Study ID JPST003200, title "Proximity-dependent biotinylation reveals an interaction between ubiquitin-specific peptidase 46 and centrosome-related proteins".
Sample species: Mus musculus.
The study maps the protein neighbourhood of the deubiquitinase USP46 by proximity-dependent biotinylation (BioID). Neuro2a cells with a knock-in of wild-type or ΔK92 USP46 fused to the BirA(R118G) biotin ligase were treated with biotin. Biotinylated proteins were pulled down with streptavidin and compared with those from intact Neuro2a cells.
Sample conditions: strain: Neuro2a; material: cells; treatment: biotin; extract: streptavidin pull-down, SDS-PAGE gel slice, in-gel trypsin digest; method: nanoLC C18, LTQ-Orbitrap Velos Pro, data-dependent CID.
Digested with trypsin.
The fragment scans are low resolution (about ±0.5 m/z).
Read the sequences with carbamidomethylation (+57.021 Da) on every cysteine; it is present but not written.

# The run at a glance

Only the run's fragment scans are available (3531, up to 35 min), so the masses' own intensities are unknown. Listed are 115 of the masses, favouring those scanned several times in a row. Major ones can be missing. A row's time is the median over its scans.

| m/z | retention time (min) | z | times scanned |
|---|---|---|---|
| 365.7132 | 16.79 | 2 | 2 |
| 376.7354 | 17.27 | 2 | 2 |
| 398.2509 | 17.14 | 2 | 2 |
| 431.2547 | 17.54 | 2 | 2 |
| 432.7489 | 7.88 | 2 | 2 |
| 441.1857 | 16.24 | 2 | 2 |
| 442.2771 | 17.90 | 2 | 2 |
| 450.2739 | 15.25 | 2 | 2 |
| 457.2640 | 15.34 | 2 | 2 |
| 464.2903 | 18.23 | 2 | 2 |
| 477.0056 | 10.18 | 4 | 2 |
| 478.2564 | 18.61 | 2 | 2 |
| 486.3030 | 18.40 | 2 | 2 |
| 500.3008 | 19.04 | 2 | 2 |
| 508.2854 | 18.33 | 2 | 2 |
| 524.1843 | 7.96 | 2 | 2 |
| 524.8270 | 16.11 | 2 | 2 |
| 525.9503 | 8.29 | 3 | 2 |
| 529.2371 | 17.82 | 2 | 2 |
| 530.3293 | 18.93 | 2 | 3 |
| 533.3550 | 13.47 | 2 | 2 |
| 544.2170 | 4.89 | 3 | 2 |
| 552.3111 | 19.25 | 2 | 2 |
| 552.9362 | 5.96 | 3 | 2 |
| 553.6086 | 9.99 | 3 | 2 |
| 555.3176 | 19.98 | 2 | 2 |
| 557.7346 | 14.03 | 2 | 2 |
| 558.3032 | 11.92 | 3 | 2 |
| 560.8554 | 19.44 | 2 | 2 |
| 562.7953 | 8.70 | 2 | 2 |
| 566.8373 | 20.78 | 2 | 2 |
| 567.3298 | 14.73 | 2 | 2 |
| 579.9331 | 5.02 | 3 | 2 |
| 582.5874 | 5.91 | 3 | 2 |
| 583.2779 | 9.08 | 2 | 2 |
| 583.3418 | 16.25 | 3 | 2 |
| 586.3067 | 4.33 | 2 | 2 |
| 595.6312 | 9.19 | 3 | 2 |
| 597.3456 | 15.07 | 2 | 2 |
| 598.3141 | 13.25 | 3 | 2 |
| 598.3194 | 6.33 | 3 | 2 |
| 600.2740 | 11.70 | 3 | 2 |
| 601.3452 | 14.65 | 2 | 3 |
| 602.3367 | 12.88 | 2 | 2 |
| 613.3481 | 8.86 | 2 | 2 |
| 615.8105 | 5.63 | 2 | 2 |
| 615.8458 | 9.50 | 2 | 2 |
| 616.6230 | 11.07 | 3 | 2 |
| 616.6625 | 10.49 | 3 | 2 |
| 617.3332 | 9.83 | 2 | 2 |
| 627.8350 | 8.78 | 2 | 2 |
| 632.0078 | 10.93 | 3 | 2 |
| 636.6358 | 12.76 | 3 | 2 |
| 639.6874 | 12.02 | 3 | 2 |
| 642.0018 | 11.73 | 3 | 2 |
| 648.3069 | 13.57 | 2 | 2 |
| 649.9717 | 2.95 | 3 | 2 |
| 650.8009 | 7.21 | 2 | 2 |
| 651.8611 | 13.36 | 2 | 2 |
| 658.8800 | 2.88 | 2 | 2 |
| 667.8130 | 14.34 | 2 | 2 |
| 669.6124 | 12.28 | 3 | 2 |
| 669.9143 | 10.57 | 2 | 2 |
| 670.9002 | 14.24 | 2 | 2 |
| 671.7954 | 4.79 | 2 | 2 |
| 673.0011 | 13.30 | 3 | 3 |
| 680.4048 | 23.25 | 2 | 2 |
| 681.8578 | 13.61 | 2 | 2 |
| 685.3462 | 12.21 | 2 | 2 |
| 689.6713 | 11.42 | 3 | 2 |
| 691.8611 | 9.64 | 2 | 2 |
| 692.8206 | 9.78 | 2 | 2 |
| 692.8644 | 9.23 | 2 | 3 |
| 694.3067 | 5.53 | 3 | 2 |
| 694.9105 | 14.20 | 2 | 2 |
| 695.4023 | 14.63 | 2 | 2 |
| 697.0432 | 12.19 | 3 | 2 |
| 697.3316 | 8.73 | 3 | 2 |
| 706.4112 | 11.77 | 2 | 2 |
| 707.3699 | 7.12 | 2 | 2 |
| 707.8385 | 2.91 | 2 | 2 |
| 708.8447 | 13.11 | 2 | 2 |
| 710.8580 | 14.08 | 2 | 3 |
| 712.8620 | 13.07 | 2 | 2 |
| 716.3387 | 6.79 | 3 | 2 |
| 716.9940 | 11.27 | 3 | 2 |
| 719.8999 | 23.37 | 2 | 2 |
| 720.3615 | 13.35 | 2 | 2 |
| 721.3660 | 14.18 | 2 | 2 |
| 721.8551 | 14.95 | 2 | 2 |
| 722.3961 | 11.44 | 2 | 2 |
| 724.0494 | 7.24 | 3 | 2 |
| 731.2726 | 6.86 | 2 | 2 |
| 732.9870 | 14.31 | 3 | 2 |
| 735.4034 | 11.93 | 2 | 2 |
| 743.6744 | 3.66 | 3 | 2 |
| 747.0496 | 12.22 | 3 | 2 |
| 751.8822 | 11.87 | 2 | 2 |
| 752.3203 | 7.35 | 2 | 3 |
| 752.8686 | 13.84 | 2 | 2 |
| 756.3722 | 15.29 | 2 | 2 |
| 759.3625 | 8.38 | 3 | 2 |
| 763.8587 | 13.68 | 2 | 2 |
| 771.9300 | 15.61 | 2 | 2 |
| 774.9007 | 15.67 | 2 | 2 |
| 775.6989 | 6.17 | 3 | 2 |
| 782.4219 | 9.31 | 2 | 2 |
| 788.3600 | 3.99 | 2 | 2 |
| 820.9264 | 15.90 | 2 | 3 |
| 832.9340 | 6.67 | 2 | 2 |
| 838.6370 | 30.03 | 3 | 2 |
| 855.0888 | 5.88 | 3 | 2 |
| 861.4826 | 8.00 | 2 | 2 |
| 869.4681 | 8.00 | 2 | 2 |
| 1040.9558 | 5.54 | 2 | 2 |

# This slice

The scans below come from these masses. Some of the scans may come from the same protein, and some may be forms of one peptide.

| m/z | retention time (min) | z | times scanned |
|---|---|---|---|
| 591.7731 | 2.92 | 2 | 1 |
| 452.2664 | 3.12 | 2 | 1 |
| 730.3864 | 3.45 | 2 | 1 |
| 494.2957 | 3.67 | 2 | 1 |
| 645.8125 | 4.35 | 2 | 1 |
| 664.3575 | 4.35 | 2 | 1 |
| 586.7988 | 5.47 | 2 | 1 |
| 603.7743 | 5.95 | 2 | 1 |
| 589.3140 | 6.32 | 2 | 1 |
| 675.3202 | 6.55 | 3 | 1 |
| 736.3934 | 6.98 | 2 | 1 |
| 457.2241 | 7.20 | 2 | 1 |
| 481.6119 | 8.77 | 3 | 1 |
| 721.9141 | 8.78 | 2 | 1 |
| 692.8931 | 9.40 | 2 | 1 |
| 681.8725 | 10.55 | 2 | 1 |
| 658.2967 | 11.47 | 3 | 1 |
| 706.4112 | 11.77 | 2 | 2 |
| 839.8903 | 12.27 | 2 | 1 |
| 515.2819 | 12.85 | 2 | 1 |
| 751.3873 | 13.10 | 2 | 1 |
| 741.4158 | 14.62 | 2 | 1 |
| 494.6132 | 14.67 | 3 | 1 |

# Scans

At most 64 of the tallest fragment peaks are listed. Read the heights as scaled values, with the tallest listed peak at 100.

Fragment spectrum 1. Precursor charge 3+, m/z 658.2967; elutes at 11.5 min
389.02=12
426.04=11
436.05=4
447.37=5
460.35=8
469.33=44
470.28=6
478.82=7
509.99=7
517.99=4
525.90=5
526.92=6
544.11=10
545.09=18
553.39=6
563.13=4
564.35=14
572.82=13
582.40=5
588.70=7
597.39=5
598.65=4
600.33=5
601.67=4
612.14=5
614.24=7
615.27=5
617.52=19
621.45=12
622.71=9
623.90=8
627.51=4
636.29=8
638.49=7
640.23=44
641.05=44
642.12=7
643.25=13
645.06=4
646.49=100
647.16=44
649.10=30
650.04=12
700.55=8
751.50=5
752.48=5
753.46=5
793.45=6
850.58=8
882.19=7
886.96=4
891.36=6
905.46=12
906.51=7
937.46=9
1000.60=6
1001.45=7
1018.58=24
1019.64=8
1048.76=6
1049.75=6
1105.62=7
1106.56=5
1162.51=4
Assignment: SATLSSTESTASGM[Oxidation]QDEVR
Match probability: 0.90
Protein: A-kinase anchor protein 12 (Akap12, Q9WTQ5)
Fragment assignments: 426.04 -> y7^2; 460.35 -> b5; 469.33 -> y8^2; 646.49 -> y5; 793.45 -> y6; 850.58 -> y7 or b17^2; 937.46 -> y8; 1018.58 -> b11-18; 1019.64 -> b11-18 13C; 1105.62 -> b12-18; 1106.56 -> b12-18 13C

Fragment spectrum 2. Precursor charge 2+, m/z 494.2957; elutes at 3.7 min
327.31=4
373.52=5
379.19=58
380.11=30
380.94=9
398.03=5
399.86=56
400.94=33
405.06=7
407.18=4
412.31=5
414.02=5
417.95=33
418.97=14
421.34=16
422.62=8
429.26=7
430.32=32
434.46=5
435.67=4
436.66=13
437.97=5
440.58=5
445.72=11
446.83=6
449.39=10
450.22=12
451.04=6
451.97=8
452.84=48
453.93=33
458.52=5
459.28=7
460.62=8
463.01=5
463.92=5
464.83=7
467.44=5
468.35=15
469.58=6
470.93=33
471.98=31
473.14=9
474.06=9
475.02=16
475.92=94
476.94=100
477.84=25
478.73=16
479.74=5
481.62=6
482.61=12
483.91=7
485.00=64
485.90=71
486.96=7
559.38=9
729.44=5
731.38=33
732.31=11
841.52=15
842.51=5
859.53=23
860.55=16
Assignment: KKGDGEILK
Match probability: 0.95
Protein: Activator of 90 kDa heat shock protein ATPase homolog 2 (Ahsa2, Q8N9S3)
Fragment assignments: 412.31 -> b4-17; 421.34 -> b8^2 or y8-18^2; 429.26 -> b4; 430.32 -> y8^2; 468.35 -> b5-18; 485.00 -> parent-18^2; 559.38 -> y5; 731.38 -> y7; 732.31 -> y7 13C; 841.52 -> b8; 859.53 -> y8; 860.55 -> y8 13C

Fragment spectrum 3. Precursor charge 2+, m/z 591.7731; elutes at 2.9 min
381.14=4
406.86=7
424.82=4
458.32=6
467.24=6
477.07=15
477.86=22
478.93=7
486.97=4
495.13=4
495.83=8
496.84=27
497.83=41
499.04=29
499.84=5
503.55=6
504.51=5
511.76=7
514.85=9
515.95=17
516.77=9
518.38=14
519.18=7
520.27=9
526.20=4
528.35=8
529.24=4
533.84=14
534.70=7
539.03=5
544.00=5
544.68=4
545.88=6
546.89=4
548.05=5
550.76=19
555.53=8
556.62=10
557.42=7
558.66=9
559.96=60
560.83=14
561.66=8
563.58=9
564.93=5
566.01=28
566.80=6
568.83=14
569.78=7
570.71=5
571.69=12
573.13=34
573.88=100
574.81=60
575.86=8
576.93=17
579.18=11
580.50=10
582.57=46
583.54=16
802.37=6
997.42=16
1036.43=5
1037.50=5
Assignment: GKGGSM[Oxidation]HMYAK
Match probability: 0.65
Next best: GKGGSMHM[Oxidation]YAK - 0.30
Protein: Pyruvate dehydrogenase E1 component subunit alpha, somatic form, mitochondrial (Pdha1, P35486)
Fragment assignments (top candidate): 381.14 -> y3; 495.13 -> y4-17; 563.58 -> y10^2; 582.57 -> parent-18^2; 802.37 -> b8; 997.42 -> y9; 1036.43 -> b10

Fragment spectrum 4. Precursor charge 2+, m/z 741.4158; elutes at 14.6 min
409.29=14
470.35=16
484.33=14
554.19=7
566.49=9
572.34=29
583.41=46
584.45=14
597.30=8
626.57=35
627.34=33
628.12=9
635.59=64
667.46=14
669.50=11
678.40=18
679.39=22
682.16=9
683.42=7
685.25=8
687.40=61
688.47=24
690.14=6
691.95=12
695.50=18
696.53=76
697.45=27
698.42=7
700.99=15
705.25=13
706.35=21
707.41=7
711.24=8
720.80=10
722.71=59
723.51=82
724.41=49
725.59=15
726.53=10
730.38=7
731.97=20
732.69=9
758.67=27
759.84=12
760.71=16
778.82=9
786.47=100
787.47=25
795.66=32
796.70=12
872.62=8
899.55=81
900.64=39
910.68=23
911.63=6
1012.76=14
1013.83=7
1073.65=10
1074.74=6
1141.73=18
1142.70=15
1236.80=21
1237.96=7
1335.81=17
Assignment: VIQELLVDYYVK
Match probability: 0.99
Protein: HAUS augmin-like complex subunit 4 (Haus4, Q8BFT2)
Fragment assignments: 409.29 -> y3; 470.35 -> b4; 566.49 -> b5-17; 572.34 -> y4; 583.41 -> b5; 584.45 -> b5 13C; 635.59 -> y10^2; 678.40 -> b6-18; 679.39 -> b6-17; 687.40 -> y5; 688.47 -> y5 13C; 691.95 -> y11^2; 696.53 -> b6; 697.45 -> b6 13C; 732.69 -> parent-18^2; 786.47 -> y6; 787.47 -> y6 13C; 795.66 -> b7; 796.70 -> b7 13C; 899.55 -> y7; 900.64 -> y7 13C; 910.68 -> b8; 911.63 -> b8 13C; 1012.76 -> y8; 1013.83 -> y8 13C; 1073.65 -> b9; 1074.74 -> b9 13C; 1141.73 -> y9; 1142.70 -> y9 13C; 1236.80 -> b10; 1237.96 -> b10 13C; 1335.81 -> b11

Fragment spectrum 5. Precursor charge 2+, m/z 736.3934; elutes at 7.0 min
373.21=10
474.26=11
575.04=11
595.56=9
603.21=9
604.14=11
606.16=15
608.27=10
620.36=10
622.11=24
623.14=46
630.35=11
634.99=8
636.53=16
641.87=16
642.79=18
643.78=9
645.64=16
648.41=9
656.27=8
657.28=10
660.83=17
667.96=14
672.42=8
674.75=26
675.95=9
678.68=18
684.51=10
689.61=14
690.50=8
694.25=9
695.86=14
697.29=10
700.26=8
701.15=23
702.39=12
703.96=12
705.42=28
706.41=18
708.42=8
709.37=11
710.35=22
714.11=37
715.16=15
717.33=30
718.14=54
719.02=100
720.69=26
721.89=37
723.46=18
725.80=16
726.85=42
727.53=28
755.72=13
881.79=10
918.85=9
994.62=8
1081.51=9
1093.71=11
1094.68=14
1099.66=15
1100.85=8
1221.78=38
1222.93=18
Assignment: HLKVEEYVTPEK
Match probability: 0.95
Protein: Lipoyl synthase, mitochondrial (Lias, Q99M04)
Fragment assignments: 373.21 -> y3; 474.26 -> y4; 667.96 -> y11^2; 727.53 -> parent-18^2; 994.62 -> y8; 1081.51 -> b9-18; 1093.71 -> y9; 1099.66 -> b9; 1100.85 -> b9 13C; 1221.78 -> y10; 1222.93 -> y10 13C

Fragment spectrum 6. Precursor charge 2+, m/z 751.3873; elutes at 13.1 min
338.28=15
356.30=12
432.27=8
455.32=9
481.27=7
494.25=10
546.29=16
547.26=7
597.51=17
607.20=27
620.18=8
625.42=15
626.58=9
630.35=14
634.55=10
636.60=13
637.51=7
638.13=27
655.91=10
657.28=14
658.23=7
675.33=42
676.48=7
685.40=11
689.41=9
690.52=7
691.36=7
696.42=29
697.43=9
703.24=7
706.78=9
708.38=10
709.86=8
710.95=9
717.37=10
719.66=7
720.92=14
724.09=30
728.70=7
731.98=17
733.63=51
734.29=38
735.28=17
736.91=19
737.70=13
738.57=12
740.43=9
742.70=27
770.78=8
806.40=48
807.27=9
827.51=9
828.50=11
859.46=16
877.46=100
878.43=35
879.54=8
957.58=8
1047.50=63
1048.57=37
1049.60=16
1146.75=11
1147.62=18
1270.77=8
Assignment: ELLVGIAMENEAGR
Match probability: 0.99
Protein: Activator of 90 kDa heat shock protein ATPase homolog 2 (Ahsa2, Q8N9S3)
Fragment assignments: 338.28 -> b3-18; 356.30 -> b3; 432.27 -> y4; 455.32 -> b4; 494.25 -> b5-18; 546.29 -> y5; 547.26 -> y5 13C; 597.51 -> a6; 625.42 -> b6; 630.35 -> y12^2; 657.28 -> y6-18; 675.33 -> y6; 676.48 -> y6 13C; 696.42 -> b7; 697.43 -> b7 13C; 806.40 -> y7; 807.27 -> y7 13C; 827.51 -> b8; 877.46 -> y8; 878.43 -> y8 13C; 1047.50 -> y10; 1048.57 -> y10 13C; 1270.77 -> b12

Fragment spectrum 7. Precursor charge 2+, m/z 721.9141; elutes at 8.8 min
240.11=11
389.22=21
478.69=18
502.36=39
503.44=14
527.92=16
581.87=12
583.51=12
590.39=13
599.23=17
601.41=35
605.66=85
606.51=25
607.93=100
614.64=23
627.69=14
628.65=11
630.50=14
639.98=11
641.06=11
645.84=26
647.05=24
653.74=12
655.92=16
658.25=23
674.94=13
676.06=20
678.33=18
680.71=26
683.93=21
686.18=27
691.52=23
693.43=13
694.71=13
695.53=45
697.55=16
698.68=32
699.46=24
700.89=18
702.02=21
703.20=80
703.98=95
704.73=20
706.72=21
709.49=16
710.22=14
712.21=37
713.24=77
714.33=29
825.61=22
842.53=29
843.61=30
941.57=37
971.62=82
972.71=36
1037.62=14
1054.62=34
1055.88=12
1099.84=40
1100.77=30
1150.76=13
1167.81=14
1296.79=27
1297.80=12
Assignment: SQQKEQLVLLEK
Match probability: 0.99
Protein: HAUS augmin-like complex subunit 4 (Haus4, Q8BFT2)
Fragment assignments: 389.22 -> y3; 502.36 -> y4; 503.44 -> y4 13C; 601.41 -> y5; 614.64 -> y10^2; 713.24 -> parent-18^2; 842.53 -> y7 or b7; 941.57 -> b8; 971.62 -> y8; 972.71 -> y8 13C; 1037.62 -> b9-17; 1054.62 -> b9; 1099.84 -> y9; 1100.77 -> y9 13C; 1150.76 -> b10-17; 1167.81 -> b10; 1296.79 -> b11; 1297.80 -> b11 13C

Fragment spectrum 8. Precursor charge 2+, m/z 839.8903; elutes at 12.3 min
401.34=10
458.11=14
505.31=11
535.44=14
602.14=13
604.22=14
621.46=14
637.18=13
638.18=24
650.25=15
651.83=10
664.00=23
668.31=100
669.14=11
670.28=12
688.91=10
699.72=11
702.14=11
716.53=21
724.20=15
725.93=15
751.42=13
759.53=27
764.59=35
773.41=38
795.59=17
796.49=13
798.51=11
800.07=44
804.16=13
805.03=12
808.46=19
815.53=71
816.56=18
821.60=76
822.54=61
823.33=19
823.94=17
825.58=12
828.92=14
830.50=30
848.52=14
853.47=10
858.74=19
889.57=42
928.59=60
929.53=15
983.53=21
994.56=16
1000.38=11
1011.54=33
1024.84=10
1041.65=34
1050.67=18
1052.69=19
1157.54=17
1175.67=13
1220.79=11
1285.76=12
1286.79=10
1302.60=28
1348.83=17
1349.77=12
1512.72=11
Assignment: NSESGYILFYQSRD
Match probability: 0.99
Protein: Ubiquitin carboxyl-terminal hydrolase 12 (Usp12, Q9D9M2)
Fragment assignments: 401.34 -> b4-17; 458.11 -> b5-17; 505.31 -> y4; 621.46 -> b6-17; 638.18 -> b6; 650.25 -> y5-18; 668.31 -> y5; 669.14 -> y5 13C; 751.42 -> b7; 773.41 -> b13^2; 815.53 -> y6; 816.56 -> y6 13C; 830.50 -> parent-18^2; 928.59 -> y7; 929.53 -> y7 13C; 994.56 -> b9-17; 1011.54 -> b9; 1041.65 -> y8; 1157.54 -> b10-17; 1302.60 -> b11; 1348.83 -> y11; 1349.77 -> y11 13C

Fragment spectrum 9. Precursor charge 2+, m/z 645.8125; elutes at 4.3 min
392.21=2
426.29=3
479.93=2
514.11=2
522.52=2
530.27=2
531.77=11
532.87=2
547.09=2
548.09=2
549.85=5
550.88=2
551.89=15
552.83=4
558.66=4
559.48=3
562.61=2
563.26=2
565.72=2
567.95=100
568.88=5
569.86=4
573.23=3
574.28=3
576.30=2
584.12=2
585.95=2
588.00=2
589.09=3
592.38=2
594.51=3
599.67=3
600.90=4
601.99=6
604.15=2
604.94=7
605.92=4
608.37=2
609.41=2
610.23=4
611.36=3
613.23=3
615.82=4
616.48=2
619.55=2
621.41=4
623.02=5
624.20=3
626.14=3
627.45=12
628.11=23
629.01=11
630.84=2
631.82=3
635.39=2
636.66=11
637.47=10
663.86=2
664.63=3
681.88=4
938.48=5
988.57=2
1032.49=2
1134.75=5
Assignment: GVPVCKEENMK
Match probability: 0.85
Protein: Activator of 90 kDa heat shock protein ATPase homolog 2 (Ahsa2, Q8N9S3)
Fragment assignments: 392.21 -> y3; 567.95 -> y9^2; 636.66 -> parent-18^2; 938.48 -> y7

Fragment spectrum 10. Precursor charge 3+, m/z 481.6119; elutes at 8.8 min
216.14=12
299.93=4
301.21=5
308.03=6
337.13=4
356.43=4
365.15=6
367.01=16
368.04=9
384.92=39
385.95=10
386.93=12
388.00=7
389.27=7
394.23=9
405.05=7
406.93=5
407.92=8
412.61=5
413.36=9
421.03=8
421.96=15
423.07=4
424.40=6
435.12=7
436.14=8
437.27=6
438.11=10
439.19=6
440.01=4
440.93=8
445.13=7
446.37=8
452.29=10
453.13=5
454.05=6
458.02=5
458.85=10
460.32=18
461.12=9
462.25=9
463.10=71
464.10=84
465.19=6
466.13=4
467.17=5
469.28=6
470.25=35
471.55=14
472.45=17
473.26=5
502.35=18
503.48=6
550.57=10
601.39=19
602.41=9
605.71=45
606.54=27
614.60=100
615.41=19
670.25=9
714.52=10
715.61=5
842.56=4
Same neutral mass as scan 7, at another charge and at about the same time. Shared peaks include that scan's y3, y4, y5 and y10^2.
Assignment: SQQKEQLVLLEK
Match probability: 0.99
Protein: HAUS augmin-like complex subunit 4 (Haus4, Q8BFT2)
Fragment assignments: 216.14 -> b2; 389.27 -> y3; 421.96 -> y7^2 or b7^2; 471.55 -> b8^2; 502.35 -> y4; 503.48 -> y4 13C; 550.57 -> y9^2; 601.39 -> y5; 602.41 -> y5 13C; 614.60 -> y10^2; 714.52 -> y6; 715.61 -> y6 13C

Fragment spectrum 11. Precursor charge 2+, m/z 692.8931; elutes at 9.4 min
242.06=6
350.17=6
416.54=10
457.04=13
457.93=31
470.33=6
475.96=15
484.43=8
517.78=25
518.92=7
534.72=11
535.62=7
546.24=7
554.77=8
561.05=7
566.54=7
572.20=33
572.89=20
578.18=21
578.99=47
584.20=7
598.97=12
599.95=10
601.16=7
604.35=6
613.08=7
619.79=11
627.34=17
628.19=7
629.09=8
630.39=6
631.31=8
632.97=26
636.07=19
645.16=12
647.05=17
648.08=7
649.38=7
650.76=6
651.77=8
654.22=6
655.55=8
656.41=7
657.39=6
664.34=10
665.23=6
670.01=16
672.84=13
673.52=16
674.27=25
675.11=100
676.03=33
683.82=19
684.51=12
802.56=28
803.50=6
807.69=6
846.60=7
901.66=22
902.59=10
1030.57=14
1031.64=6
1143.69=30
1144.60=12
Assignment: LQLEVEEQLKR
Match probability: 0.99
Protein: HAUS augmin-like complex subunit 4 (Haus4, Q8BFT2)
Fragment assignments: 416.54 -> y3; 484.43 -> b4; 566.54 -> b5-17; 572.20 -> y9^2; 655.55 -> y5-18; 673.52 -> y5; 683.82 -> parent-18^2; 802.56 -> y6; 803.50 -> y6 13C; 901.66 -> y7; 902.59 -> y7 13C; 1030.57 -> y8; 1031.64 -> y8 13C; 1143.69 -> y9; 1144.60 -> y9 13C

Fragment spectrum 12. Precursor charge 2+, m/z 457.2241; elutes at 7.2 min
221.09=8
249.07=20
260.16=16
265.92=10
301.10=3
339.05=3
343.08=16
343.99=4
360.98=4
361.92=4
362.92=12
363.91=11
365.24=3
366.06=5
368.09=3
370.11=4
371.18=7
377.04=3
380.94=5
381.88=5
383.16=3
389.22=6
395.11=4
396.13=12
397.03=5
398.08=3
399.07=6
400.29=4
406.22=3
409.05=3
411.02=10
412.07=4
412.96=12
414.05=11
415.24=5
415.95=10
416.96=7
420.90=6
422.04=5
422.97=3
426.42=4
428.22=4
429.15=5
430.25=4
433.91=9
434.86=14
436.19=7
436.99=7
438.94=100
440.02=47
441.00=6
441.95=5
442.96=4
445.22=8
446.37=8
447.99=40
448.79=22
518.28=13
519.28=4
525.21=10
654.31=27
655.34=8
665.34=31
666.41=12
Assignment: [Gln->pyro-Glu]-QHFEEIK
Match probability: 0.90
Protein: Activator of 90 kDa heat shock protein ATPase homolog 2 (Ahsa2, Q8N9S3)
Fragment assignments: 221.09 -> a2; 249.07 -> b2; 260.16 -> y2; 368.09 -> a3; 371.18 -> y3-18; 389.22 -> y3; 396.13 -> b3; 447.99 -> parent-18^2; 518.28 -> y4; 519.28 -> y4 13C; 525.21 -> b4; 654.31 -> b5; 655.34 -> b5 13C; 665.34 -> y5; 666.41 -> y5 13C

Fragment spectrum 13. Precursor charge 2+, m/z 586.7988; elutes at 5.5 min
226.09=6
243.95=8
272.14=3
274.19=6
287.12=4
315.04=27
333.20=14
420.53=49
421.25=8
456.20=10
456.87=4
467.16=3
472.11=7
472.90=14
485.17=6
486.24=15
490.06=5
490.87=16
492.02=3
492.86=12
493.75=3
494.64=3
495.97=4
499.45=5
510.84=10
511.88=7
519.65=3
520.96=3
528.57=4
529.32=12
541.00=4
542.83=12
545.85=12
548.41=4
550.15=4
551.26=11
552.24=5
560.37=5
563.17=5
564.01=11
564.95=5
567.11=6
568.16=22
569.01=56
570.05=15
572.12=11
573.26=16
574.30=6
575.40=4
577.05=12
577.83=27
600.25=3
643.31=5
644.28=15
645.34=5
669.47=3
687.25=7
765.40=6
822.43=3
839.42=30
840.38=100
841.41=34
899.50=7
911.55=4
Assignment: EAGDISQPLSR
Match probability: 0.65
Next best: DYQRLYGTR isolated at M+1 - 0.05
Protein: Zinc finger protein 839 (Zfp839, E9PUU5), if the peptide is right
Fragment assignments (top candidate): 486.24 -> b5; 573.26 -> b6; 574.30 -> b6 13C; 577.83 -> parent-18^2; 600.25 -> y5; 669.47 -> y6-18; 687.25 -> y6; 911.55 -> b9

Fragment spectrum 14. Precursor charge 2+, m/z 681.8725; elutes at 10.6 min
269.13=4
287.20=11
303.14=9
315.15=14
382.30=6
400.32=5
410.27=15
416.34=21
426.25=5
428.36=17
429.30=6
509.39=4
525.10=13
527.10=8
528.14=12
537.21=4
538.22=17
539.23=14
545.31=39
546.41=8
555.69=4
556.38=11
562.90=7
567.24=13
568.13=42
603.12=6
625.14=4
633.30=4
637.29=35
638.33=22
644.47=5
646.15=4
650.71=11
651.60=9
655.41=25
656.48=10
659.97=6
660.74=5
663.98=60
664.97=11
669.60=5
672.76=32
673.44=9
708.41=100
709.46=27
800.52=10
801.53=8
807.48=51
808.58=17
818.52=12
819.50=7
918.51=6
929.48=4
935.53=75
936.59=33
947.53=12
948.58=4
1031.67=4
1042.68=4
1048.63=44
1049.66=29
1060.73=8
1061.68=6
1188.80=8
Assignment: GTGVIQVYEIQR
Match probability: 0.99
Protein: Dynein axonemal assembly factor 10 (Dnaaf10, Q8BGF3)
Fragment assignments: 287.20 -> a4; 303.14 -> y2; 315.15 -> b4; 400.32 -> a5; 410.27 -> b5-18; 416.34 -> y3; 428.36 -> b5; 429.30 -> b5 13C; 525.10 -> y8^2; 545.31 -> y4; 546.41 -> y4 13C; 556.38 -> b6; 603.12 -> y10^2; 655.41 -> b7; 656.48 -> b7 13C; 672.76 -> parent-18^2; 708.41 -> y5; 709.46 -> y5 13C; 800.52 -> b8-18; 807.48 -> y6; 808.58 -> y6 13C; 818.52 -> b8; 819.50 -> b8 13C; 918.51 -> y7-17; 929.48 -> b9-18; 935.53 -> y7; 936.59 -> y7 13C; 947.53 -> b9; 948.58 -> b9 13C; 1031.67 -> y8-17; 1042.68 -> b10-18; 1048.63 -> y8; 1049.66 -> y8 13C; 1060.73 -> b10; 1061.68 -> b10 13C; 1188.80 -> b11

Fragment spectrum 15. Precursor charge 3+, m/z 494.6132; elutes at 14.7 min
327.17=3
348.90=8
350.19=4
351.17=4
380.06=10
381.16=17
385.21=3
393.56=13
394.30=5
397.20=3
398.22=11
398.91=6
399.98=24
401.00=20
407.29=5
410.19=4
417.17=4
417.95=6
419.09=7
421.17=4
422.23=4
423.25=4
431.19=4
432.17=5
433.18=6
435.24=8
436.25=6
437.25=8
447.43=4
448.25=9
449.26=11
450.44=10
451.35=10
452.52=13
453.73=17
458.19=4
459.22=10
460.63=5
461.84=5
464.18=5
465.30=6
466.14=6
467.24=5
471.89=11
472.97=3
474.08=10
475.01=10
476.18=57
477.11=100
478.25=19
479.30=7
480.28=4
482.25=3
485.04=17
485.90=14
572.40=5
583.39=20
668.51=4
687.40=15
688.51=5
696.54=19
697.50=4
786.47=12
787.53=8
Same neutral mass as scan 4, in a different charge state and at about the same time. Recurring here: scan 4's b5, b6, y4, y5 and y6.
Assignment: VIQELLVDYYVK
Match probability: 0.90
Protein: HAUS augmin-like complex subunit 4 (Haus4, Q8BFT2)
Fragment assignments: 398.22 -> b7^2; 572.40 -> y4; 583.39 -> b5; 687.40 -> y5; 688.51 -> y5 13C; 696.54 -> b6; 697.50 -> b6 13C; 786.47 -> y6; 787.53 -> y6 13C

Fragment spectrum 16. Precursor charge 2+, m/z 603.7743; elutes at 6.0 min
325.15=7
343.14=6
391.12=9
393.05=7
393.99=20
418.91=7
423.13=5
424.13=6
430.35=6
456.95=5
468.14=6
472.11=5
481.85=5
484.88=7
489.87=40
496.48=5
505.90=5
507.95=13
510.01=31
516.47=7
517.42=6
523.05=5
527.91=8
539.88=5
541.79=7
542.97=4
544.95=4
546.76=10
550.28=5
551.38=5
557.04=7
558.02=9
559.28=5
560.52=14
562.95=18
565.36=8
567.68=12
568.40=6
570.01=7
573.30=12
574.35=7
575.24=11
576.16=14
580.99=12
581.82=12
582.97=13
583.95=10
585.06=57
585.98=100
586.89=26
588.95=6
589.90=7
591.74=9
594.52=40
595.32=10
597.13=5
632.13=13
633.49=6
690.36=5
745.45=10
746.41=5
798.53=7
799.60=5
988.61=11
Assignment: SMDQLDSSPAR
Match probability: 0.99
Protein: Kinetochore-associated protein DSN1 homolog (Dsn1, Q9CYC5)
Fragment assignments: 325.15 -> y3-18; 343.14 -> y3; 430.35 -> y4; 560.52 -> y10^2; 575.24 -> b5; 594.52 -> parent-18^2; 632.13 -> y6; 690.36 -> b6; 745.45 -> y7; 746.41 -> y7 13C; 988.61 -> y9

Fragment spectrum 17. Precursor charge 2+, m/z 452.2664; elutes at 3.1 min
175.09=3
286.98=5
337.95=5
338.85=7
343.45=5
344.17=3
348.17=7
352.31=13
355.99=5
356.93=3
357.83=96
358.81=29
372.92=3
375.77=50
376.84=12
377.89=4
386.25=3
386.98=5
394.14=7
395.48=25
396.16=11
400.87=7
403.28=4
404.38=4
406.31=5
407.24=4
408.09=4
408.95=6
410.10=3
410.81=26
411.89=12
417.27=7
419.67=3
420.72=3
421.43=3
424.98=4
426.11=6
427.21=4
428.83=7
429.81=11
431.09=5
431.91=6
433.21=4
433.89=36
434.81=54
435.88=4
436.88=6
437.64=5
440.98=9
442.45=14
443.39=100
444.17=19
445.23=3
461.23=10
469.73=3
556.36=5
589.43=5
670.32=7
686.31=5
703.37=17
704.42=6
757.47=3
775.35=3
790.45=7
Assignment: LSKNINSK
Match probability: 0.45
Next best: LKSNINSK - 0.30
Fragment assignments (top candidate): 348.17 -> y3; 352.31 -> y6^2; 396.16 -> y7^2; 443.39 -> parent-18^2; 461.23 -> y4; 556.36 -> b5; 670.32 -> b6; 703.37 -> y6; 704.42 -> y6 13C; 757.47 -> b7; 790.45 -> y7

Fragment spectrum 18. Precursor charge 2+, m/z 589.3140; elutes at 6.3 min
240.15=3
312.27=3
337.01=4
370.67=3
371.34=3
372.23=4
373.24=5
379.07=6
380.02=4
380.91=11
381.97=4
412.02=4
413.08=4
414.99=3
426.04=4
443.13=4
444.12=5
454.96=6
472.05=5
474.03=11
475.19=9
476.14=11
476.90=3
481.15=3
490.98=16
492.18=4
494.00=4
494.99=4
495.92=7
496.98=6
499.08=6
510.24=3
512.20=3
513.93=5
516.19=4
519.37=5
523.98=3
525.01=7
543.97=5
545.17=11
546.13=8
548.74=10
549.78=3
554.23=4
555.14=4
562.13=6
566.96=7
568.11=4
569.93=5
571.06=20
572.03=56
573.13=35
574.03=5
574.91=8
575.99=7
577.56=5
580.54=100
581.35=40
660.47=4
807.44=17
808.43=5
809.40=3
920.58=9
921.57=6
Assignment: EKIFSEATPR
Match probability: 0.99
Protein: NAD-dependent protein deacetylase sirtuin-2 (Sirt2, Q8VDQ8)
Fragment assignments: 240.15 -> b2-18; 371.34 -> b3; 373.24 -> y3; 580.54 -> parent-18^2; 660.47 -> y6; 807.44 -> y7; 808.43 -> y7 13C; 920.58 -> y8; 921.57 -> y8 13C

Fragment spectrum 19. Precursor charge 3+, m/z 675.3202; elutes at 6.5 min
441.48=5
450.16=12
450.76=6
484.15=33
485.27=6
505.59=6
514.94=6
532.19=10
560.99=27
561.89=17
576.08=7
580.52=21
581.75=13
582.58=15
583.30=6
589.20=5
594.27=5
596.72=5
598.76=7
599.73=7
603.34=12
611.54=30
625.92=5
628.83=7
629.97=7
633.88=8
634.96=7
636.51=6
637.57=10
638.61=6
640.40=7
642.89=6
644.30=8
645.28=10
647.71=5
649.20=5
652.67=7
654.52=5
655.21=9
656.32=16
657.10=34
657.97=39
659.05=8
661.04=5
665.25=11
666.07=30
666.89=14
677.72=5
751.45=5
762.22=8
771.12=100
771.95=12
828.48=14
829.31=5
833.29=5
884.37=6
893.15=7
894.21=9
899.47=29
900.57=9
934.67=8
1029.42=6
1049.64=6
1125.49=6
Assignment: [Gln->pyro-Glu]-QKEDPVANMEPAQGENKR
Match probability: 0.99
Protein: Dynein axonemal assembly factor 10 (Dnaaf10, Q8BGF3)
Fragment assignments: 450.16 -> y8^2; 484.15 -> b4; 485.27 -> b4 13C; 514.94 -> y9^2; 580.52 -> y10^2; 603.34 -> y5; 611.54 -> b11^2 or b17-18^3; 637.57 -> y11^2; 751.45 -> b7; 771.12 -> y14^2; 828.48 -> y15^2; 893.15 -> y16^2; 899.47 -> y8; 900.57 -> y8 13C; 1125.49 -> b10

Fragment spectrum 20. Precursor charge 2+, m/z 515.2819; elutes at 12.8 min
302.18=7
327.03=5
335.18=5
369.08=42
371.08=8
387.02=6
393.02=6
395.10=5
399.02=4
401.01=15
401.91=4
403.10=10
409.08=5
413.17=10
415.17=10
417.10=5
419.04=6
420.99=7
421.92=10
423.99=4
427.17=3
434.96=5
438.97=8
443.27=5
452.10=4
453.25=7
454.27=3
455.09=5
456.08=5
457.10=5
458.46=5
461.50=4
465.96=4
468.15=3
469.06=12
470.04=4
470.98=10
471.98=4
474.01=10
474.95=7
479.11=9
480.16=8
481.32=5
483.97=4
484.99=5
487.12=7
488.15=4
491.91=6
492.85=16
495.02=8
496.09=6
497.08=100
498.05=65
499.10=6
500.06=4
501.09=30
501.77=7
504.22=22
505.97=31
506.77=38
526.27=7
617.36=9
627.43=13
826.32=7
Assignment: GLLELTAQNA
Match probability: 0.90
Protein: Activator of 90 kDa heat shock protein ATPase homolog 2 (Ahsa2, Q8N9S3)
Fragment assignments: 403.10 -> y4; 413.17 -> b4; 504.22 -> y5; 505.97 -> parent-18^2; 526.27 -> b5; 617.36 -> y6; 627.43 -> b6

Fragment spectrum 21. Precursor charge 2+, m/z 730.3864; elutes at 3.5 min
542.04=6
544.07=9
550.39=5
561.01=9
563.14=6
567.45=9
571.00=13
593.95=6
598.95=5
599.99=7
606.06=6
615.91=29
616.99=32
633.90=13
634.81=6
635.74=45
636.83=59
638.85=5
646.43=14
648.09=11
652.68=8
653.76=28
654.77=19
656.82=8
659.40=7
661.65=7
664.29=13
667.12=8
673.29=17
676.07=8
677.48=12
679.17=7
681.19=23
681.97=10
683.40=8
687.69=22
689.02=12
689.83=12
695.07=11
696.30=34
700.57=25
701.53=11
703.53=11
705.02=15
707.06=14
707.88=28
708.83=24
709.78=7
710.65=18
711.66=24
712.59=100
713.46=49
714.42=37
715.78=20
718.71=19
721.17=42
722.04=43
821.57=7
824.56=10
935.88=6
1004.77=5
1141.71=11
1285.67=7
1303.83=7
Assignment: RYPGPLHHQAQR
Match probability: 0.45
Protein: ELAV-like protein 4 (Elavl4, Q61701), if the peptide is right
Fragment assignments: 721.17 -> parent-18^2; 821.57 -> b7; 1285.67 -> b11; 1303.83 -> y11

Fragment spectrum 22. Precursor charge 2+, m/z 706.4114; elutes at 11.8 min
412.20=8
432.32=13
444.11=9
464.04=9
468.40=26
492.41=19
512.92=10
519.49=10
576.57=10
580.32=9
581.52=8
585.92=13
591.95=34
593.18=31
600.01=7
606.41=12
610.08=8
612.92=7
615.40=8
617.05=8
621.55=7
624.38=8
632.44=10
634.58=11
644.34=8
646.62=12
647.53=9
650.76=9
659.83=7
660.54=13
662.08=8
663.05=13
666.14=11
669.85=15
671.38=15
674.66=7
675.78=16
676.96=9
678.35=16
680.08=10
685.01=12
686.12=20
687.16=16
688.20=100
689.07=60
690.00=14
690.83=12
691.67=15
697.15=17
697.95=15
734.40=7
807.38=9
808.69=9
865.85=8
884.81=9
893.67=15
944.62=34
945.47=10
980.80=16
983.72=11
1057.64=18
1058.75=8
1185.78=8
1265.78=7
Assignment: LLKLPLQSSPSTQ
Match probability: 0.99
Protein: Kinetochore-associated protein DSN1 homolog (Dsn1, Q9CYC5)
Fragment assignments: 432.32 -> y4; 468.40 -> b4; 606.41 -> y6; 660.54 -> b6-18; 734.40 -> y7; 893.67 -> b8; 944.62 -> y9; 945.47 -> y9 13C; 980.80 -> b9; 1057.64 -> y10; 1058.75 -> y10 13C; 1185.78 -> y11; 1265.78 -> b12

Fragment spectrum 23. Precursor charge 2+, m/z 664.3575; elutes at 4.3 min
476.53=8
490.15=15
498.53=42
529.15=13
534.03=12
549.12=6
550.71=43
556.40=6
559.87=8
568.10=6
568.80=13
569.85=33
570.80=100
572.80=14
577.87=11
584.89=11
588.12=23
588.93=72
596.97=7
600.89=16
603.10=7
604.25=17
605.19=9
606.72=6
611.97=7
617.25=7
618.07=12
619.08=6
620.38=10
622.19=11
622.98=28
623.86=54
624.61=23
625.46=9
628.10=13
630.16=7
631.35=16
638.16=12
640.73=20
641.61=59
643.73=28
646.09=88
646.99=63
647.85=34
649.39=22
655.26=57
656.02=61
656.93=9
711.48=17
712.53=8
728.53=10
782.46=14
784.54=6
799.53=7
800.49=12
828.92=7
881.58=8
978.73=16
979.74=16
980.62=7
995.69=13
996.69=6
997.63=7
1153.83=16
Assignment: SSSAPVASPNVRR
Match probability: 0.99
Protein: Pyruvate carboxylase, mitochondrial (Pc, Q05920)
Fragment assignments: 498.53 -> y9^2; 534.03 -> y10^2; 624.61 -> y5-17; 625.46 -> y5-17 13C; 641.61 -> y5; 655.26 -> parent-18^2; 728.53 -> y6; 784.54 -> b9; 799.53 -> y7; 881.58 -> b10-17 or y8-17; 978.73 -> y9-17; 979.74 -> b11-18; 995.69 -> y9; 996.69 -> y9 13C; 997.63 -> b11; 1153.83 -> y11 or b12

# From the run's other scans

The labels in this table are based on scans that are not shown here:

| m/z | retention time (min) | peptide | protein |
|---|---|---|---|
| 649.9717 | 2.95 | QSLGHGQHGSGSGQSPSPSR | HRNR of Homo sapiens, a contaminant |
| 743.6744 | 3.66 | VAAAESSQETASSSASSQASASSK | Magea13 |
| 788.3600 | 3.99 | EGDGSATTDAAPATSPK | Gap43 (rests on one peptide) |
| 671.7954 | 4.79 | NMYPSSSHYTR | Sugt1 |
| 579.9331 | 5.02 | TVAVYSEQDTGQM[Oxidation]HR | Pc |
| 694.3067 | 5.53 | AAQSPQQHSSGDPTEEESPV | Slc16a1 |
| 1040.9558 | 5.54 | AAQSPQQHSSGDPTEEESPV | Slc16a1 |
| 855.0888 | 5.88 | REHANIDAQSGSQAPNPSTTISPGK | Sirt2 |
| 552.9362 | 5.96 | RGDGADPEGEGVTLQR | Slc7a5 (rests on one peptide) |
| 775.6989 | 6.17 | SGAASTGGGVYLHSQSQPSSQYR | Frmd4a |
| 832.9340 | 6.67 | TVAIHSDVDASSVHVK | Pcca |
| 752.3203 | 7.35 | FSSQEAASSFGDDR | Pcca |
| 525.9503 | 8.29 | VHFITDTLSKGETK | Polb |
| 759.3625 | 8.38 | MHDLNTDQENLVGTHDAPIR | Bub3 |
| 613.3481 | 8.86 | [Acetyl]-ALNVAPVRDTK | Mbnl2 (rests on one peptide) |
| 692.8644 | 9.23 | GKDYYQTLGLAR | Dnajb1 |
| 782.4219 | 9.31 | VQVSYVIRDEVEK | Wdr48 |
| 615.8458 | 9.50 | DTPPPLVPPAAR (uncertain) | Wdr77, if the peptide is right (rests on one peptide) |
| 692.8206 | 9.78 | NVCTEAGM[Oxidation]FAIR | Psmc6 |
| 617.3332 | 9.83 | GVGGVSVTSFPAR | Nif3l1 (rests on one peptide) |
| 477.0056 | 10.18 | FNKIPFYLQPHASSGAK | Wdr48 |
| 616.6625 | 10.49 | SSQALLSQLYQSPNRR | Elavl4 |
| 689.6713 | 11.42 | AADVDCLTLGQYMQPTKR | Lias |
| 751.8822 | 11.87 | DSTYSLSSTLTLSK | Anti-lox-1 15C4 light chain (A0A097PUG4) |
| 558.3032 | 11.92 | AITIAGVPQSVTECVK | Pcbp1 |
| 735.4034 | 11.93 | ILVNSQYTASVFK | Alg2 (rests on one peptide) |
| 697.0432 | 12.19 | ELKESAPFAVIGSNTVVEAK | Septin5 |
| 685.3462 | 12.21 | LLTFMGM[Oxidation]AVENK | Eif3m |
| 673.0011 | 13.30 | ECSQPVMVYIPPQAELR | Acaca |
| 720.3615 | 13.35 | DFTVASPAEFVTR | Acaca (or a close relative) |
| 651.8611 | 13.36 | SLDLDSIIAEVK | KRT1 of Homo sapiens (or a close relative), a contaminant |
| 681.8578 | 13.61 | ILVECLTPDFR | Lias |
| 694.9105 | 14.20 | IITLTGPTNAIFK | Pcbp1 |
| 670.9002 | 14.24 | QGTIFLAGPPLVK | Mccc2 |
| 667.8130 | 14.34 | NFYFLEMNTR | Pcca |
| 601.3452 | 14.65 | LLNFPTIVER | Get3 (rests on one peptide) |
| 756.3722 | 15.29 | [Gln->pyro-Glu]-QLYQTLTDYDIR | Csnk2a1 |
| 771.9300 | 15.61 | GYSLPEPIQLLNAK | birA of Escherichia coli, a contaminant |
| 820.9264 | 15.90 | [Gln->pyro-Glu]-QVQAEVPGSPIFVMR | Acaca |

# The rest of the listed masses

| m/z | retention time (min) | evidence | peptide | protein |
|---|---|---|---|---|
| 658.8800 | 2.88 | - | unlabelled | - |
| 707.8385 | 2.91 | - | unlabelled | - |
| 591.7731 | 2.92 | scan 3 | GKGGSM[Oxidation]HMYAK (site uncertain) | Pdha1 |
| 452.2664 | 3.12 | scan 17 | LSKNINSK (only a guess) | - |
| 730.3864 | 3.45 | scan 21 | RYPGPLHHQAQR (only a guess) | Elavl4, if the peptide is right |
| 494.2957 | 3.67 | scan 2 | KKGDGEILK | Ahsa2 |
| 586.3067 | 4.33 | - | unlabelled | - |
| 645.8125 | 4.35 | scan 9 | GVPVCKEENMK | Ahsa2 |
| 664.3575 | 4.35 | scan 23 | SSSAPVASPNVRR | Pc |
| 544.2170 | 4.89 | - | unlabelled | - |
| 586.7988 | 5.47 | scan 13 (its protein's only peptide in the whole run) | EAGDISQPLSR (uncertain) | Zfp839, if the peptide is right (rests on one peptide) |
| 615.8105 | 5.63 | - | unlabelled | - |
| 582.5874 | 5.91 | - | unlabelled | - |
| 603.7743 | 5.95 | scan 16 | SMDQLDSSPAR | Dsn1 |
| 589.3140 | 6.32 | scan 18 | EKIFSEATPR | Sirt2 |
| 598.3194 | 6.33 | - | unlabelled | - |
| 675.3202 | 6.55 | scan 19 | [Gln->pyro-Glu]-QKEDPVANMEPAQGENKR | Dnaaf10 |
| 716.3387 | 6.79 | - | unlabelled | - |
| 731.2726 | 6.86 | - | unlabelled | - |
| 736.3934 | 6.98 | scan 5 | HLKVEEYVTPEK | Lias |
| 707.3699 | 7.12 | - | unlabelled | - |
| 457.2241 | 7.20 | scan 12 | [Gln->pyro-Glu]-QHFEEIK | Ahsa2 |
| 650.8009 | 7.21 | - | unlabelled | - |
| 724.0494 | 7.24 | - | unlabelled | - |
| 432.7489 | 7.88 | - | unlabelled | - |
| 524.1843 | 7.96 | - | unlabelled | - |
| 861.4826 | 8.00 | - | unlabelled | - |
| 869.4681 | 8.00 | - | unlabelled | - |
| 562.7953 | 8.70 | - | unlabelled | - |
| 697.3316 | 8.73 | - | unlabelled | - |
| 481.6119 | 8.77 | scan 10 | SQQKEQLVLLEK | Haus4 |
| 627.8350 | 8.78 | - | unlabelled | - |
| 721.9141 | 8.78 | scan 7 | SQQKEQLVLLEK | Haus4 |
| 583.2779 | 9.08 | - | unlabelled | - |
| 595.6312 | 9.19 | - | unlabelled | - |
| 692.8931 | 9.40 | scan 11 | LQLEVEEQLKR | Haus4 |
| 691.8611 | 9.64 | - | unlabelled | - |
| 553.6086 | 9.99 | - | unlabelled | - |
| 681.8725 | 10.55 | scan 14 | GTGVIQVYEIQR | Dnaaf10 |
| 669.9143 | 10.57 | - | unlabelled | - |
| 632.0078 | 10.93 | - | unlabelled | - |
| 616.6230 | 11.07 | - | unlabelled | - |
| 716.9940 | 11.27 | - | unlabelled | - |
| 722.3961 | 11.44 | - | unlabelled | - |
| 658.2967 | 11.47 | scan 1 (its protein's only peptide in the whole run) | SATLSSTESTASGM[Oxidation]QDEVR | Akap12 (rests on one peptide) |
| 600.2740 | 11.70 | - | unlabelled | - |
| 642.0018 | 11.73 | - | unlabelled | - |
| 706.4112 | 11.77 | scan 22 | LLKLPLQSSPSTQ | Dsn1 |
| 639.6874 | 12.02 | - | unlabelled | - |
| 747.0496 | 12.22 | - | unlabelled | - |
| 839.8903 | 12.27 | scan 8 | NSESGYILFYQSRD | Usp12 |
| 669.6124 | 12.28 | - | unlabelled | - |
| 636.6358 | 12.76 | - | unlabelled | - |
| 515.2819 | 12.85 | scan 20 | GLLELTAQNA | Ahsa2 |
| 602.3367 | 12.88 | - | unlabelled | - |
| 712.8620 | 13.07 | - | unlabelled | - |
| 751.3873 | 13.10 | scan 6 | ELLVGIAMENEAGR | Ahsa2 |
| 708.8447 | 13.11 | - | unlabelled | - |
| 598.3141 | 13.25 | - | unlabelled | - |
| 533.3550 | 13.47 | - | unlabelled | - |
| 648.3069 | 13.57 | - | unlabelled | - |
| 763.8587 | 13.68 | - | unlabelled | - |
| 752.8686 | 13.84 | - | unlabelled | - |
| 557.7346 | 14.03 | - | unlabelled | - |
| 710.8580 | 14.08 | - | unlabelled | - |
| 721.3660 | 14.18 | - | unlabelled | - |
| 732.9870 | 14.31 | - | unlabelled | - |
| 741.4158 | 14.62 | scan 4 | VIQELLVDYYVK | Haus4 |
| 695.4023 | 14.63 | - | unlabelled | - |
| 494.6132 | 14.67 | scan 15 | VIQELLVDYYVK | Haus4 |
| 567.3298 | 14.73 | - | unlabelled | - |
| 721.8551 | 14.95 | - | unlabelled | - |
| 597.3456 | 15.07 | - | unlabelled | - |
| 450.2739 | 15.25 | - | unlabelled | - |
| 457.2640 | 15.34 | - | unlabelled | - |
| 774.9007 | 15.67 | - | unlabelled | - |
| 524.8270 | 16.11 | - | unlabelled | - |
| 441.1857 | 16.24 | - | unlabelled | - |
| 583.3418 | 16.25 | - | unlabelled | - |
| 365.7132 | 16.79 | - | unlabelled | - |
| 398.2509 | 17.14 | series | probably an ethoxylated polymer, one of a series 44.026 Da apart in neutral mass | - |
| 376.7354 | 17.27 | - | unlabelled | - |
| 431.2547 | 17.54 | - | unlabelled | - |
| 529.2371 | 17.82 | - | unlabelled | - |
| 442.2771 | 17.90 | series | probably an ethoxylated polymer, one of a series 44.026 Da apart in neutral mass | - |
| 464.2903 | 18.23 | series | probably an ethoxylated polymer, one of a series 44.026 Da apart in neutral mass | - |
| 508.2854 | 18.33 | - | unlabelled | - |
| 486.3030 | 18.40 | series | probably an ethoxylated polymer, one of a series 44.026 Da apart in neutral mass | - |
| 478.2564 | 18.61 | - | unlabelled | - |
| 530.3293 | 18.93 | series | probably an ethoxylated polymer, one of a series 44.026 Da apart in neutral mass | - |
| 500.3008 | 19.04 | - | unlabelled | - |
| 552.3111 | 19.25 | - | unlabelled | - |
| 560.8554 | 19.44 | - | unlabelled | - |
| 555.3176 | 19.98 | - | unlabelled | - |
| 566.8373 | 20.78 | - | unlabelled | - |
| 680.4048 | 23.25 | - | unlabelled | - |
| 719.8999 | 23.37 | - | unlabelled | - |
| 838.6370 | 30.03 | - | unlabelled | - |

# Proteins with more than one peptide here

- Scans 2, 6, 9, 12 and 20: 5 peptides of Activator of 90 kDa heat shock protein ATPase homolog 2 (Ahsa2, Q8N9S3). These scans cover residues 42-55, 125-133, 299-309 and 315-331 of its 331 residues.
- Scans 4, 7, 10, 11 and 15: 3 peptides of HAUS augmin-like complex subunit 4 (Haus4, Q8BFT2). These scans cover residues 87-98, 164-174 and 218-229 of its 363 residues.
- Scans 14 and 19: 2 peptides of Dynein axonemal assembly factor 10 (Dnaaf10, Q8BGF3). These scans cover residues 42-53 and 148-165 of its 357 residues.
- Scans 16 and 22: 2 peptides of Kinetochore-associated protein DSN1 homolog (Dsn1, Q9CYC5). These scans cover residues 324-334 and 336-348 of its 348 residues.